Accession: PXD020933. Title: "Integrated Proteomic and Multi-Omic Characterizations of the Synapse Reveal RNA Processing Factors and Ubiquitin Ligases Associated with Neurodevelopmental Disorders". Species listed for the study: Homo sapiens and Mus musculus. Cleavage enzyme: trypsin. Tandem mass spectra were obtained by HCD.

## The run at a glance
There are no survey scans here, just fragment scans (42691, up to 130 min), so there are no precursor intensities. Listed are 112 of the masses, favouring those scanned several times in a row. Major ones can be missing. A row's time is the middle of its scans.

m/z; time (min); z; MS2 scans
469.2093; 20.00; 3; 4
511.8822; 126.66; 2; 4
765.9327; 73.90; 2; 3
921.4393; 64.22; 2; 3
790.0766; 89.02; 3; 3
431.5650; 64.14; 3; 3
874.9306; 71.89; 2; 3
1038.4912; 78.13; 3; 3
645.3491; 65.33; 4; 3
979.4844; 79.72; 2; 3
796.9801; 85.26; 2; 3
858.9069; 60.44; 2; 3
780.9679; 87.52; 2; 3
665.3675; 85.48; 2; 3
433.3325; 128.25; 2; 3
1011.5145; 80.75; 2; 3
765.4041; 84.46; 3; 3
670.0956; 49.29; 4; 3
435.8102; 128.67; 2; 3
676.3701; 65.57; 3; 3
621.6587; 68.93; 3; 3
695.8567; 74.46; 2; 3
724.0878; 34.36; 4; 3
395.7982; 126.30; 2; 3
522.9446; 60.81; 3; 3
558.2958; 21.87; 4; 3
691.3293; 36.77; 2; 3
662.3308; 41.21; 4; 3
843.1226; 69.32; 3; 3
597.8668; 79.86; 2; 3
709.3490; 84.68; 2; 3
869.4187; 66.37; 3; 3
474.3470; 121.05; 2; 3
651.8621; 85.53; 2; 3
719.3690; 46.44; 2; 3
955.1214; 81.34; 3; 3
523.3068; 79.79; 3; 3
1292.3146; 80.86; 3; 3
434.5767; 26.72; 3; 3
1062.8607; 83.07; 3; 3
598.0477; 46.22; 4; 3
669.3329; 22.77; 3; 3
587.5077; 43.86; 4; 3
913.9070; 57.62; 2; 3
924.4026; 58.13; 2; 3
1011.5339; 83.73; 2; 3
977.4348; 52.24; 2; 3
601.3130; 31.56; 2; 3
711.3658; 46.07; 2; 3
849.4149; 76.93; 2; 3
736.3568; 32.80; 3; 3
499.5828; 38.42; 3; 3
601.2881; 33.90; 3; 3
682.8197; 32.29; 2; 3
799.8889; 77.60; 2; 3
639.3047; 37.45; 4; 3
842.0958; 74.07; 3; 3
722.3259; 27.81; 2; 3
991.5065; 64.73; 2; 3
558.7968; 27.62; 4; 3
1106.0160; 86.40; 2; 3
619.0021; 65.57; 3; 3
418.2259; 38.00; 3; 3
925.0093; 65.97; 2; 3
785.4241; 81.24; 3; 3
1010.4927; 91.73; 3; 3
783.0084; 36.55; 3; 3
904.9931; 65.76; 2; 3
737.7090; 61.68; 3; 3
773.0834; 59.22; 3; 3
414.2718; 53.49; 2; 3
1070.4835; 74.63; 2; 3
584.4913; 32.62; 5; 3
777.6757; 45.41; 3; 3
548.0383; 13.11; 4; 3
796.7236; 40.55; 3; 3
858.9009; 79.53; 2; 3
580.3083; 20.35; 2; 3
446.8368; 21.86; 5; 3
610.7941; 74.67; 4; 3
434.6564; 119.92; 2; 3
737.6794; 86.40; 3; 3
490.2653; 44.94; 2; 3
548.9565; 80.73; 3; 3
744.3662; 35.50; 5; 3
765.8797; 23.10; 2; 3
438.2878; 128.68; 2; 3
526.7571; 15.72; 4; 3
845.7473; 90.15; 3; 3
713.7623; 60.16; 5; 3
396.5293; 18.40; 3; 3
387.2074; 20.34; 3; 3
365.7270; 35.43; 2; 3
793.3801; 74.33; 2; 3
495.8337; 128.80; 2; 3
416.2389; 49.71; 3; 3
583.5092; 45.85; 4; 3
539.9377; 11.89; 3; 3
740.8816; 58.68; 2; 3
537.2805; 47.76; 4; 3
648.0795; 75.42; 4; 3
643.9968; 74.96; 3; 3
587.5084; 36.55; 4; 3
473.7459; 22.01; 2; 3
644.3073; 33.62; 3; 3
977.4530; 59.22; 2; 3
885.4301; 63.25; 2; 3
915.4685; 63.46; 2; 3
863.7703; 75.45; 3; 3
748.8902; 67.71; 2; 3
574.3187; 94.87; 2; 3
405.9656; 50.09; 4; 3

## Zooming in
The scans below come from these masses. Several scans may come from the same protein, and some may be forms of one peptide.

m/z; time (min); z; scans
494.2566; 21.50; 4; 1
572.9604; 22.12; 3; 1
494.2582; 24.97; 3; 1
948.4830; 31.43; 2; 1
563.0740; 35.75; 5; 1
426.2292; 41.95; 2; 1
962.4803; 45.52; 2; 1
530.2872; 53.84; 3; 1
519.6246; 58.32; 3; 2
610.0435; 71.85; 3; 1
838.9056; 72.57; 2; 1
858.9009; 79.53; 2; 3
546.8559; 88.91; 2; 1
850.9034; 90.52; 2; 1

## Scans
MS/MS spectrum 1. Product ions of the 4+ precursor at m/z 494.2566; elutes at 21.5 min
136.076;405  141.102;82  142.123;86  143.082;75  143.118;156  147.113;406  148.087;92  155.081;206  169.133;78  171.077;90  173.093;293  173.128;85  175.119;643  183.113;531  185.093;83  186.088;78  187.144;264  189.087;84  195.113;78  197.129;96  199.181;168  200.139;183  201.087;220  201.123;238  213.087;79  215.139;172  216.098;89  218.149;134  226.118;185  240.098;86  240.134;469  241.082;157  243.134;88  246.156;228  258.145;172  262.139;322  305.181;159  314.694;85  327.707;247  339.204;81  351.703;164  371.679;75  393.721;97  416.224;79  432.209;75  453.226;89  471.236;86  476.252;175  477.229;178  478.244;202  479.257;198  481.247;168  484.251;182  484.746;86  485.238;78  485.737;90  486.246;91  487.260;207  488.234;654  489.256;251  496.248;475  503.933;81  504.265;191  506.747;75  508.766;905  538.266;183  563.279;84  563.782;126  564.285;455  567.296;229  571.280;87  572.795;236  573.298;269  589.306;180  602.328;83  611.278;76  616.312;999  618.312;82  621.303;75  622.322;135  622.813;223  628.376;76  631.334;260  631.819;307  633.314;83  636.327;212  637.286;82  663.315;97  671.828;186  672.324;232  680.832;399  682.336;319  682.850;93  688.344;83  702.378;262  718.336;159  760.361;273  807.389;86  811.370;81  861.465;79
Proposed peptides:
#1 EKVASVESQGQEISGNRR (99%)
Annotated peaks:
y1: 175.119
y6(2+): 351.703
y7(2+): 416.224
y9(2+): 508.766
y10(2+): 572.795
y11(2+): 616.312
y12(2+): 680.832
b2: 258.145
y4-NH3(2+): 243.134
y10-NH3(2+): 564.285
y12-H2O(2+): 671.828
y12-NH3(2+): 672.324
b2-H2O: 240.134
b3-H2O: 339.204
b9-NH3(2+): 471.236
b11-H2O(2+): 563.279
y10(2+)+i: 573.298

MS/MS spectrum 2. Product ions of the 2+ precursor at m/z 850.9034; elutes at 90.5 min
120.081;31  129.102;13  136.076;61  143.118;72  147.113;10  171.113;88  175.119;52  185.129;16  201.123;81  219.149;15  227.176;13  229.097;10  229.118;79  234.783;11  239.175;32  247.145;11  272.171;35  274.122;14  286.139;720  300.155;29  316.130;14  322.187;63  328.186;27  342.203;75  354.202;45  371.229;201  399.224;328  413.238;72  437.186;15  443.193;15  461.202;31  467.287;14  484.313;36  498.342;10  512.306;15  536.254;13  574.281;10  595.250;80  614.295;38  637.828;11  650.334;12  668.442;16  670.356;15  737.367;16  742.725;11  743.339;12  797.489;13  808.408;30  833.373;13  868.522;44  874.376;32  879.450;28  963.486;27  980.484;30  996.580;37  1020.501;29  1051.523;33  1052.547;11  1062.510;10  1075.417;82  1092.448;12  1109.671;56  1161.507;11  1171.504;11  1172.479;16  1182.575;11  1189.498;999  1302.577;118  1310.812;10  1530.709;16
Proposed peptides:
#1 AVDLIPW[Dioxidation]MEYEFR (90%)
Annotated peaks:
y1: 175.119
y2: 322.187
y4: 614.295
y5: 743.339
y6: 874.376
y7: 1092.448
y8: 1189.498
y8(2+): 595.250
y9: 1302.577
y11: 1530.709
b2: 171.113
b3: 286.139
b4: 399.224
b5: 512.306
y7-NH3: 1075.417
y8-NH3: 1172.479
a2: 143.118
a4: 371.229
a5: 484.313
internal DL-CO: 201.123
internal LI: 227.176
internal DL: 229.118
internal PW[Dioxidation]: 316.130
internal VDL: 328.186
internal DLI: 342.203
imm F: 120.081
imm Y: 136.076

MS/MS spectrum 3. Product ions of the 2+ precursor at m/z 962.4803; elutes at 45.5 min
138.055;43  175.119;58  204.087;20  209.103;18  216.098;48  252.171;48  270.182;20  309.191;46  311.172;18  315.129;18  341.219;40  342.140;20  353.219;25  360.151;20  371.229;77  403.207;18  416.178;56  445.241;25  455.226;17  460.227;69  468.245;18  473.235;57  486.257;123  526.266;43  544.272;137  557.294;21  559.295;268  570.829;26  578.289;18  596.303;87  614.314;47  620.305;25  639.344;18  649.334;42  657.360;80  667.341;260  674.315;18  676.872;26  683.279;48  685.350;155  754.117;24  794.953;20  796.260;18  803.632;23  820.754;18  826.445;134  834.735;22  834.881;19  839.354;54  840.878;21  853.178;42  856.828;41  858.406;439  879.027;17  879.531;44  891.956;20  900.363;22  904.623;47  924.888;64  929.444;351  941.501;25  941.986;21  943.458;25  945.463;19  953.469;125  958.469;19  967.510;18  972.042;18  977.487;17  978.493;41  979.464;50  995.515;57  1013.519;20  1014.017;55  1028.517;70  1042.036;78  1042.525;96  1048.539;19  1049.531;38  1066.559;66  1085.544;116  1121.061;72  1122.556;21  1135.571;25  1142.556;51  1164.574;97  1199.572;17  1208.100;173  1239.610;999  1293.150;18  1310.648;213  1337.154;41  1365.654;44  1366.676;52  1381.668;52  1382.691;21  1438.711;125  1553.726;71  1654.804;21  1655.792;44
Proposed peptides:
#1 [Formyl]-IKTDGAAPNVAPSDVGGGGGR (90%)
Annotated peaks:
y1: 175.119
y5: 403.207
y6: 460.227
y7: 559.295
y8: 674.315
y10: 858.406
y11: 929.444
y12: 1028.517
y13: 1142.556
y14: 1239.610
y14(2+): 620.305
y15: 1310.648
y16: 1381.668
y17: 1438.711
y18: 1553.726
b2: 270.182
b3: 371.229
b4: 486.257
b6: 614.314
b7: 685.350
b10: 995.515
b11: 1066.559
b14: 1365.654
b2-H2O: 252.171
b3-H2O: 353.219
b4-H2O: 468.245
b6-H2O: 596.303
b7-H2O: 667.341
b10-NH3: 978.493
b11-H2O: 1048.539
b11-NH3: 1049.531
a7: 657.360
precursor-H2O(2+): 953.469
internal PNV: 311.172
internal DGAA: 315.129

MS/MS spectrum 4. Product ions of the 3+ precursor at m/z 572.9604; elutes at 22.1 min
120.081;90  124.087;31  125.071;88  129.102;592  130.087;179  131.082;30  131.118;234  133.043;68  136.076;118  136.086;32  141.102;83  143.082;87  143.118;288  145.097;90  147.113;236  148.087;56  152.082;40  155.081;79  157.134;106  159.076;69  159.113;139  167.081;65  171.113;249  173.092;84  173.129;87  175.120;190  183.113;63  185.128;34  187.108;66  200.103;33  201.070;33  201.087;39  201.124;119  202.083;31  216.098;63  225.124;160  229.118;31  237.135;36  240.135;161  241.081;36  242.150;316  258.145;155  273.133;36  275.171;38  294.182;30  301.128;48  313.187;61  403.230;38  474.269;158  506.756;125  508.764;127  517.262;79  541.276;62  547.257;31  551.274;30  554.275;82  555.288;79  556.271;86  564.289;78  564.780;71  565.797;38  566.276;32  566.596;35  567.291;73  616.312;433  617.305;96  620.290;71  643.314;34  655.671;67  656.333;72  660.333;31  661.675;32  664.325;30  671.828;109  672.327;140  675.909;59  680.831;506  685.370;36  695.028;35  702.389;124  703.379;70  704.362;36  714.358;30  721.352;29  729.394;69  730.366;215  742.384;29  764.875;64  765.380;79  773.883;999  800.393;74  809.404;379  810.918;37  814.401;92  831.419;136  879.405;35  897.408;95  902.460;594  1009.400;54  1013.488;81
Compared with scan 1, the neutral mass is about 257.14 Da lighter. Recurring here: that scan's y1, y9(2+), y11(2+) and y12(2+).
Proposed peptides:
#1 VASVESQGQEISGNRR (99%)
Annotated peaks:
y1: 175.120
y9(2+): 508.764
y11(2+): 616.312
y12(2+): 680.831
y13(2+): 730.366
y14(2+): 773.883
y15(2+): 809.404
b2: 171.113
b3: 258.145
y6-NH3: 685.370
y12-H2O(2+): 671.828
y13-H2O(2+): 721.352
y14-H2O(2+): 764.875
y15-H2O(2+): 800.393
b3-H2O: 240.135
a2: 143.118
precursor-NH3(3+): 567.291
internal AS-CO: 131.082
internal AS: 159.076
internal SV-CO: 159.113
internal IS-CO: 173.129
internal IS-H2O: 183.113
internal SV: 187.108
internal IS: 201.124
internal SQ: 216.098
internal VE: 229.118
y12-H2O(2+)+i: 672.327
y14-H2O(2+)+i: 765.380

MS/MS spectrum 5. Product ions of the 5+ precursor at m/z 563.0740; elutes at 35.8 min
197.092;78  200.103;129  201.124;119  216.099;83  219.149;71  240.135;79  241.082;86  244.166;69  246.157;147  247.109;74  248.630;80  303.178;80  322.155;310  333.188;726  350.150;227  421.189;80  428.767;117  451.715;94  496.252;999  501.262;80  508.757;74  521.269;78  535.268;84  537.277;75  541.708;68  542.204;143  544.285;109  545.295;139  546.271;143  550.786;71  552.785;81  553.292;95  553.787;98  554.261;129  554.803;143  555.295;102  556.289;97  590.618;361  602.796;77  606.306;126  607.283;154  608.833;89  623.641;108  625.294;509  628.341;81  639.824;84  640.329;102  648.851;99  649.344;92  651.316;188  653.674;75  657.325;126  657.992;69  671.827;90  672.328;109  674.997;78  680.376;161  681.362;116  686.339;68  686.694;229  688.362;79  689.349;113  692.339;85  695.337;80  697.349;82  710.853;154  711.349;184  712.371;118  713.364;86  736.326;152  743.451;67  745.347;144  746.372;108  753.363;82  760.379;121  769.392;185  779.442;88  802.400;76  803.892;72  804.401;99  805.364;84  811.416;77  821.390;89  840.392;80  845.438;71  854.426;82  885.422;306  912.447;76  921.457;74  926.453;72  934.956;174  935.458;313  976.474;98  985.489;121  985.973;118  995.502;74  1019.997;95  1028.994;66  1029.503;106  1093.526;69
Proposed peptides:
#1 YWAAHDKEEAANRVQVTSQEYSAR as its M+2 isotope (99%)
Annotated peaks:
y2: 246.157
y3: 333.188
y4: 496.252
y4(2+): 248.630
y5: 625.294
y6: 753.363
y7: 840.392
y12(2+): 712.371
y13(2+): 769.392
y18(3+): 689.349
b2: 350.150
b3: 421.189
b14(2+): 821.390
b15(2+): 885.422
b15(3+): 590.618
b16(2+): 934.956
b16(3+): 623.641
b17(2+): 985.489
b17(3+): 657.325
b18(2+): 1028.994
b18(3+): 686.339
y5-H2O: 607.283
y6-NH3: 736.326
y13-H2O(2+): 760.379
b16-NH3(2+): 926.453
b17-H2O(2+): 976.474
b18-H2O(2+): 1019.997
a2: 322.155
internal VT: 201.124
internal SQ: 216.099
b16(2+)+i: 935.458
b18(2+)+i: 1029.503

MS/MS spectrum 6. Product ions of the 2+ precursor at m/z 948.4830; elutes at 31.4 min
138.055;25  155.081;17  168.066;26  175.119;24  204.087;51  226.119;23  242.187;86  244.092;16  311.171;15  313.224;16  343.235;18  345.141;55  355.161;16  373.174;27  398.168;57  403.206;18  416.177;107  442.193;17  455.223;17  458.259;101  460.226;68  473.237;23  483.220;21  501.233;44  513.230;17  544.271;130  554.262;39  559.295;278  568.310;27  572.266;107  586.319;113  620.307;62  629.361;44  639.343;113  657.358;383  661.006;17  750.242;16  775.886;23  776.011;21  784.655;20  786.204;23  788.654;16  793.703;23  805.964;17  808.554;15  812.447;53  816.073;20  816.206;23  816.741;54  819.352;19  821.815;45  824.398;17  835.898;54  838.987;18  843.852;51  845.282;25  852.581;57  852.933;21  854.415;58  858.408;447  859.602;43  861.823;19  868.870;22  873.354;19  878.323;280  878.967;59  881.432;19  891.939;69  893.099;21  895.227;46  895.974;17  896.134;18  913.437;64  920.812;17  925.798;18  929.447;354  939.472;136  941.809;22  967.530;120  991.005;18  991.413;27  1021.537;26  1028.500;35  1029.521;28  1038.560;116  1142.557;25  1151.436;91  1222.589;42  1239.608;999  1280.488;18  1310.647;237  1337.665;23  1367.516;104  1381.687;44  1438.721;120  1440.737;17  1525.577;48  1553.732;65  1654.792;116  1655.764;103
Relative to scan 3, the neutral mass is about 27.99 Da lighter. Shared peaks include that scan's y11, y13, y14, y14(2+), y15, y16, y17 and y18. Moved by the same mass: scan 3's b2 to 242.187, b3 to 343.235, b4 to 458.259, b6 to 586.319, b7 to 657.358.
Proposed peptides:
#1 IKTDGAAPNVAPSDVGGGGGR (99%)
Annotated peaks:
y1: 175.119
y5: 403.206
y6: 460.226
y7: 559.295
y10: 858.408
y11: 929.447
y13: 1142.557
y14: 1239.608
y14(2+): 620.307
y15: 1310.647
y16: 1381.687
y17: 1438.721
y18: 1553.732
y19: 1654.792
y20(2+): 891.939
b2: 242.187
b3: 343.235
b4: 458.259
b6: 586.319
b7: 657.358
b10: 967.530
b11: 1038.560
b12(2+): 568.310
b14: 1337.665
b17(2+): 775.886
y14-NH3: 1222.589
b7-H2O: 639.343
b11-NH3: 1021.537
b19-NH3(2+): 824.398
a7: 629.361
precursor-H2O(2+): 939.472
internal DGA: 244.092
internal PNV: 311.171
internal TDGA: 345.141
internal PSDVGG: 513.230
Further peaks fit a co-eluting peptide: ATAESASEC[Carbamidomethyl]LPC[Carbamidomethyl]DC[Carbamidomethyl]NGR/2 at m/z 949.38, with b4 373.174, y7 878.323, y8 991.413, y9 1151.436, y10 1280.488, y11 1367.516, y13 1525.577

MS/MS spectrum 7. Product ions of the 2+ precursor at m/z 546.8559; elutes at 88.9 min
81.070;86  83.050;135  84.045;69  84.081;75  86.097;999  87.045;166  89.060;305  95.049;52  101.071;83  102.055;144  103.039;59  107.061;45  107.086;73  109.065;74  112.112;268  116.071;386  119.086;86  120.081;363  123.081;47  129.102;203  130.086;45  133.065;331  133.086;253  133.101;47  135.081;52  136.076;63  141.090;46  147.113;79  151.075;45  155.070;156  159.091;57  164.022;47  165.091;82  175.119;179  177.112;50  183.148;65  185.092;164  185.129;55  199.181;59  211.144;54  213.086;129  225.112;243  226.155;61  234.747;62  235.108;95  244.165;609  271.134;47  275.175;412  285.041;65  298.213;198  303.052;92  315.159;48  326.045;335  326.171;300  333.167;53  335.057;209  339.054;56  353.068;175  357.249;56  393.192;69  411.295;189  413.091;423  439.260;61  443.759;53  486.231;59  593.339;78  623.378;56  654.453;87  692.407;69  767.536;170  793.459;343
Proposed peptides:
#1 DPLLLAIIPK (99%)
Annotated peaks:
y1: 147.113
y2: 244.165
y3: 357.249
y6: 654.453
y7: 767.536
b2: 213.086
b3: 326.171
b4: 439.260
b6: 623.378
y1-H2O: 129.102
y1-NH3: 130.086
y2-H2O: 226.155
a2: 185.092
internal LLA: 298.213
internal LLLA: 411.295
imm K-NH3: 84.081
imm L/I: 86.097

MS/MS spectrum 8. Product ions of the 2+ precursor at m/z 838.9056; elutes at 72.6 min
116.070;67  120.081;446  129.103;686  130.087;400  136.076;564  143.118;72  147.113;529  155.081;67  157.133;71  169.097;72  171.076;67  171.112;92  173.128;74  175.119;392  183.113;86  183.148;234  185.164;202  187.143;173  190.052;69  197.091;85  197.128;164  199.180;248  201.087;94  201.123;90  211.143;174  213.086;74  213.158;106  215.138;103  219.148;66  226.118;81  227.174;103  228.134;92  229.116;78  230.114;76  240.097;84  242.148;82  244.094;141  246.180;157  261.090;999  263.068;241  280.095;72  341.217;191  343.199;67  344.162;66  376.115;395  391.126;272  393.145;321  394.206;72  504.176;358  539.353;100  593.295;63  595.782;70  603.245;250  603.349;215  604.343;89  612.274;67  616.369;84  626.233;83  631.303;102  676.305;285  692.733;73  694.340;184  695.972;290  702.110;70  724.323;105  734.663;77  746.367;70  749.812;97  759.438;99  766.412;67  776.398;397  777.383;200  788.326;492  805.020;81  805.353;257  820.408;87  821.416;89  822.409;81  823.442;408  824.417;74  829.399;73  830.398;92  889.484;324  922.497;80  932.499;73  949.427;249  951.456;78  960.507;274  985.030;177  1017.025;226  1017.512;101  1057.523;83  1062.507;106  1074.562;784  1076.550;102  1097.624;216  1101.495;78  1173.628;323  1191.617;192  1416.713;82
Proposed peptides:
#1 [Acetyl]-AM[Oxidation]DQVNALC[Carbamidomethyl]EQLVK (99%)
Annotated peaks:
y1: 147.113
y2: 246.180
y5: 616.369
y6: 776.398
y7: 889.484
y9: 1074.562
y10: 1173.628
y12: 1416.713
b2: 261.090
b3: 376.115
b4: 504.176
b5: 603.245
b7: 788.326
y1-H2O: 129.103
y1-NH3: 130.087
b2-CH4SO: 197.091
b7-CH4SO: 724.323
precursor-NH3(2+): 830.398
internal QLV: 341.217
internal M[Oxidation]DQ: 391.126

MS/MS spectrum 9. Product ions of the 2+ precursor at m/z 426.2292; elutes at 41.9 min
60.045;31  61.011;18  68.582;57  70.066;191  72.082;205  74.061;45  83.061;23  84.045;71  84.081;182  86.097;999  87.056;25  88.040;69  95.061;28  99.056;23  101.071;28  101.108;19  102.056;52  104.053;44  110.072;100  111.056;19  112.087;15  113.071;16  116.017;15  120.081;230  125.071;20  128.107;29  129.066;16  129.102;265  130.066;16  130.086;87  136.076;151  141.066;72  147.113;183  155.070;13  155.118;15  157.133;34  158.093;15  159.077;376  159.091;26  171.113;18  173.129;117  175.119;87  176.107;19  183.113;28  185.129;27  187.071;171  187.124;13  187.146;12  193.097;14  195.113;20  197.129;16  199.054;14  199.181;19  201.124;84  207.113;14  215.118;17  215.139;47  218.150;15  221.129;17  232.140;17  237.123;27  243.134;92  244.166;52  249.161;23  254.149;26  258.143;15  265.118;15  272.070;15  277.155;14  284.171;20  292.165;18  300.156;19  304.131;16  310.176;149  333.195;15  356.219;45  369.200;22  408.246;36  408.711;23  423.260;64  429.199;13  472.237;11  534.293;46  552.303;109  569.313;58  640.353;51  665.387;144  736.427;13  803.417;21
Proposed peptides:
#1 DALEIYK (99%)
Annotated peaks:
y1: 147.113
y2: 310.176
y3: 423.260
y4: 552.303
y5: 665.387
y5(2+): 333.195
y6: 736.427
b2: 187.071
b3: 300.156
b4: 429.199
y1-H2O: 129.102
y1-NH3: 130.086
y2-H2O: 292.165
y4-H2O: 534.293
a1: 88.040
a2: 159.077
internal AL-CO: 157.133
internal AL: 185.129
internal LE-CO: 215.139
internal LE: 243.134
internal IY-CO: 249.161
internal IY: 277.155
internal LEI: 356.219
imm E-H2O: 84.045
imm K-NH3: 84.081
imm L/I: 86.097
imm K: 101.108
imm E: 102.056
imm Y: 136.076

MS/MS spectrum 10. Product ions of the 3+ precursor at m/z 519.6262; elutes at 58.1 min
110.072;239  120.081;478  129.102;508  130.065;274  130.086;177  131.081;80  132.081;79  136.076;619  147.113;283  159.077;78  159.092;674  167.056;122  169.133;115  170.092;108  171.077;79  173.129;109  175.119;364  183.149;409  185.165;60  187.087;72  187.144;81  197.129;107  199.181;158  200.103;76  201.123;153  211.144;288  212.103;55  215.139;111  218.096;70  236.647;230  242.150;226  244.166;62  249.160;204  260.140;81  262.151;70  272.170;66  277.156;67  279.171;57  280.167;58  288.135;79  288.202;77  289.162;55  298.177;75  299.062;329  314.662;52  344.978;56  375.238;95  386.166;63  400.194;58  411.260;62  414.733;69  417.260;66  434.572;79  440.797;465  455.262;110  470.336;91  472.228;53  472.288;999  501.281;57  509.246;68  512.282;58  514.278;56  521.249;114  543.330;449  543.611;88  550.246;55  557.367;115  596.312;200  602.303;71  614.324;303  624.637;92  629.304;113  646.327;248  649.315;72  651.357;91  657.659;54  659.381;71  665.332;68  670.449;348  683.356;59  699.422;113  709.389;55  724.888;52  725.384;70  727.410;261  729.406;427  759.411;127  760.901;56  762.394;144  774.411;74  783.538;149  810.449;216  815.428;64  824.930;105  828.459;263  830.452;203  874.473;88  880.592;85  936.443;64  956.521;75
Proposed peptides:
#1 NRELTITWAPLSR (99%)
Annotated peaks:
y1: 175.119
y2: 262.151
y3: 375.238
y4: 472.288
y4(2+): 236.647
y5: 543.330
y5(2+): 272.170
y6: 729.406
y7: 830.452
b3: 400.194
b5: 614.324
b6: 727.410
b7: 828.459
b7(2+): 414.733
y4-NH3: 455.262
y9-NH3(2+): 514.278
b5-H2O: 596.312
b7-H2O: 810.449
b12-NH3(2+): 683.356
internal PLS-H2O: 280.167
internal PLS: 298.177
imm W: 159.092
Further peaks fit a co-eluting peptide: GTPLISPLIK/2 at m/z 519.83, with y1 147.113, b2 159.077, y4 470.336, y5 557.367, y6 670.449, y7 783.538, y8 880.592

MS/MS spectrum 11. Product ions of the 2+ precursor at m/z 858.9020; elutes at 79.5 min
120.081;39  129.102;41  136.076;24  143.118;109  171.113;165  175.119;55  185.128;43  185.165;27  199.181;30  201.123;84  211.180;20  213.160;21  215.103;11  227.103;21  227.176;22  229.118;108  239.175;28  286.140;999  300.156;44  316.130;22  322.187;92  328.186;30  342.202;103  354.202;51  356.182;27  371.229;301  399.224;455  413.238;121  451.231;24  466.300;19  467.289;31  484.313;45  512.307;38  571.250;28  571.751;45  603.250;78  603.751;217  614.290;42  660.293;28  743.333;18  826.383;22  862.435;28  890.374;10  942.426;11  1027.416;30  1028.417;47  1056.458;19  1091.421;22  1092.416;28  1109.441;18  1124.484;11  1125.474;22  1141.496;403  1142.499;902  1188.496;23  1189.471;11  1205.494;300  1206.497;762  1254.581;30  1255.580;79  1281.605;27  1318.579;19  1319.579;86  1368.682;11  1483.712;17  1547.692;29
Against scan 2, the neutral mass is about 16.00 Da heavier. Shared peaks include scan 2's b2, b3, b4, b5, y1, y2, y4 and y5. Moved by the same mass, divided by the ion's charge: scan 2's y6 to 890.374, y8 to 1205.494, y8(2+) to 603.250, y9 to 1318.579.
Proposed peptides:
#1 AVDLIPW[Dioxidation]M[Oxidation]EYEFR (90%)
Annotated peaks:
y1: 175.119
y2: 322.187
y3: 451.231
y4: 614.290
y5: 743.333
y6: 890.374
y8: 1205.494
y8(2+): 603.250
y9: 1318.579
b2: 171.113
b3: 286.140
b4: 399.224
b5: 512.307
y7-NH3: 1091.421
y8-CH4SO: 1141.496
y8-CH4SO(2+): 571.250
y9-CH4SO: 1254.581
a2: 143.118
a4: 371.229
a5: 484.313
internal VDL: 328.186
internal DLI: 342.202
imm F: 120.081
imm Y: 136.076
y7-NH3+i: 1092.416

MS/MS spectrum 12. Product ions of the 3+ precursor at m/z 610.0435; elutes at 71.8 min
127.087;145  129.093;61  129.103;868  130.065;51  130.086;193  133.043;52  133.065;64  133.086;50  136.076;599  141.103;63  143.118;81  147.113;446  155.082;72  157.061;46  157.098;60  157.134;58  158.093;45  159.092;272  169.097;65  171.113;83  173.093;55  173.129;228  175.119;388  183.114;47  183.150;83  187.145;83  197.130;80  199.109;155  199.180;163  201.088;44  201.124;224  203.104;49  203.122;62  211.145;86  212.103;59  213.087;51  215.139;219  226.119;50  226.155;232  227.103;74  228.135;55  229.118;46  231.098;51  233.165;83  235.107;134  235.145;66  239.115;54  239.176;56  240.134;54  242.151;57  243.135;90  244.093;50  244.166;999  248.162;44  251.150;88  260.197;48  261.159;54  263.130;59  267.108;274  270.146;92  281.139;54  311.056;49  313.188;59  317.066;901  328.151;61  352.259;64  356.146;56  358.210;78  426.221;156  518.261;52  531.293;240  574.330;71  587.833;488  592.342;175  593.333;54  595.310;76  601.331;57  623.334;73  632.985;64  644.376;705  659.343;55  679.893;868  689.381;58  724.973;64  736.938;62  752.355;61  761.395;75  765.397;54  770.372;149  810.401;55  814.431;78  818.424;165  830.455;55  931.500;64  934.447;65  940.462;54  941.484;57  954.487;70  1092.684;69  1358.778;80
Compared with scan 7, the neutral mass is about 735.41 Da heavier. The peaks in common include that scan's y1 and y2. Shifted by that mass: that scan's b6 to 1358.778 (b12 here).
Proposed peptides:
#1 HEILSRDPLLLAIIPK (99%)
Annotated peaks:
y1: 147.113
y2: 244.166
b2: 267.108
b7(2+): 426.221
b9(2+): 531.293
b10(2+): 587.833
b11(2+): 644.376
b12: 1358.778
b12(2+): 679.893
y1-H2O: 129.103
y1-NH3: 130.086
y2-H2O: 226.155
a2: 239.115

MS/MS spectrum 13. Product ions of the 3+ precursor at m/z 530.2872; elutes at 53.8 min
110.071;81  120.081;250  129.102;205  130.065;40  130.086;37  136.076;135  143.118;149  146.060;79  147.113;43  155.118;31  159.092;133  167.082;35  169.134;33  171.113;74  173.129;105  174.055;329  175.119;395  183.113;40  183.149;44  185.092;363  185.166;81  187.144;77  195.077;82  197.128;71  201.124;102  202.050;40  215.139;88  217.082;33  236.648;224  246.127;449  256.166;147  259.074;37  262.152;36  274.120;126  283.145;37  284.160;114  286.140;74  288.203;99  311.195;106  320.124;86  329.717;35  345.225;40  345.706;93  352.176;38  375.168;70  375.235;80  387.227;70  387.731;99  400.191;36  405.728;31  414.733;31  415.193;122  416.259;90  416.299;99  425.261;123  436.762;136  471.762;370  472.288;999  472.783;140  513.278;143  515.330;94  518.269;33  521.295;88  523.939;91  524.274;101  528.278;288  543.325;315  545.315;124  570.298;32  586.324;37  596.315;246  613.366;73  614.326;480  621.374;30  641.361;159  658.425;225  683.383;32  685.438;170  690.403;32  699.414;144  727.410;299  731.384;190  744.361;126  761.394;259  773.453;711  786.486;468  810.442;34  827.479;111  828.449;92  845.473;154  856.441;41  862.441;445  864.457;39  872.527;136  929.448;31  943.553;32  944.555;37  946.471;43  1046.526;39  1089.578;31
Relative to scan 10, the neutral mass is about 31.98 Da heavier. Shared peaks include scan 10's b7, b7(2+), y1, y2, y3, y4, y4(2+) and y5. Moved by the same mass: that scan's y6 to 761.394, y7 to 862.441.
Proposed peptides:
#1 NRELTITW[Dioxidation]APLSR (90%)
Annotated peaks:
y1: 175.119
y2: 262.152
y3: 375.235
y4: 472.288
y4(2+): 236.648
y5: 543.325
y6: 761.394
y7: 862.441
b3: 400.191
b4: 513.278
b5: 614.326
b6: 727.410
b7: 828.449
b7(2+): 414.733
b8: 1046.526
y6-NH3: 744.361
y10-H2O(2+): 586.324
b5-H2O: 596.315
b7-H2O: 810.442
b7-H2O(2+): 405.728
a6: 699.414
imm W: 159.092

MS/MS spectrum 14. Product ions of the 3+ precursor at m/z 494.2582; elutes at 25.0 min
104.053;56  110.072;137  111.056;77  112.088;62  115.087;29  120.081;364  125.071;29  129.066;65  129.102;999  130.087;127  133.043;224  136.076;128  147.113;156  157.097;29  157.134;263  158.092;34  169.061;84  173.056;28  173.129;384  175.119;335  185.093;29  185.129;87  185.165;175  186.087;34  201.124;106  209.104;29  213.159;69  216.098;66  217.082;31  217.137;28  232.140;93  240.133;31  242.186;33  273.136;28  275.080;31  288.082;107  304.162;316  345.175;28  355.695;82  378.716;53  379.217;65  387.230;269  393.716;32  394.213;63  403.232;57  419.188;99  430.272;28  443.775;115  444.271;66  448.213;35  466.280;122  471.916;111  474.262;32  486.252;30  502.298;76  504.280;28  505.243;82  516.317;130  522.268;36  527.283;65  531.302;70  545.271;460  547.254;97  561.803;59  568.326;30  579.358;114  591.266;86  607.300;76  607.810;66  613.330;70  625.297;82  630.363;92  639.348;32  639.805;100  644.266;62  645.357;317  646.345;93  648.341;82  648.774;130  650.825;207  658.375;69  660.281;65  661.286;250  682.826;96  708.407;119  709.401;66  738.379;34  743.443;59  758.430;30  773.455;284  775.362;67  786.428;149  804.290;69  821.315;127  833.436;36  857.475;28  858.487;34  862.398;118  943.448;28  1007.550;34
Proposed peptides:
#1 GQC[Carbamidomethyl]KDALEIYKR (90%)
Annotated peaks:
y1: 175.119
y3: 466.280
y4: 579.358
y5: 708.407
y8: 1007.550
y8(2+): 504.280
y9(2+): 568.326
y10(2+): 648.341
b2: 186.087
b6: 660.281
y10-H2O(2+): 639.348
b2-NH3: 169.061
a2: 158.092
imm R-NH3: 112.088
imm C(cam): 133.043
imm Y: 136.076

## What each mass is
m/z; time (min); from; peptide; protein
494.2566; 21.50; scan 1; EKVASVESQGQEISGNRR; PDE4DIP
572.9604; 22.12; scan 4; VASVESQGQEISGNRR; PDE4DIP
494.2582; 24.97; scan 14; GQC[Carbamidomethyl]KDALEIYKR; SNAP91
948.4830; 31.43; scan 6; IKTDGAAPNVAPSDVGGGGGR; CNTN1
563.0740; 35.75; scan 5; YWAAHDKEEAANRVQVTSQEYSAR as its M+2 isotope; CNTN1
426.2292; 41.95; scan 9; DALEIYK; SNAP91
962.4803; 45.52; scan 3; [Formyl]-IKTDGAAPNVAPSDVGGGGGR; CNTN1
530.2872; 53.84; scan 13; NRELTITW[Dioxidation]APLSR; CNTN1
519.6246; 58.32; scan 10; NRELTITWAPLSR; CNTN1
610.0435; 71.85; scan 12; HEILSRDPLLLAIIPK; XPO5
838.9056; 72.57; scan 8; [Acetyl]-AM[Oxidation]DQVNALC[Carbamidomethyl]EQLVK; XPO5
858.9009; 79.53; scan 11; AVDLIPW[Dioxidation]M[Oxidation]EYEFR; CNTN1
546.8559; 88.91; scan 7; DPLLLAIIPK; XPO5
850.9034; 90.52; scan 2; AVDLIPW[Dioxidation]MEYEFR; CNTN1

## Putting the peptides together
- Scans 1 and 4: 2 peptides of Myomegalin (PDE4DIP, Q5VU43). These scans cover residues 839-856 of its 2346 residues.
- Scans 2, 3, 5, 6, 10, 11 and 13: 4 peptides of Contactin-1 (CNTN1, Q12860). These scans cover residues 668-680, 699-732 and 844-867 of its 1018 residues.
- Scans 7, 8 and 12: 3 peptides of Exportin-5 (XPO5, Q9HAV4). These scans cover residues 2-15 and 381-396 of its 1204 residues.
- Scans 9 and 14: 2 peptides of Clathrin coat assembly protein AP180 (SNAP91, O60641). These scans cover residues 228-239 of its 907 residues.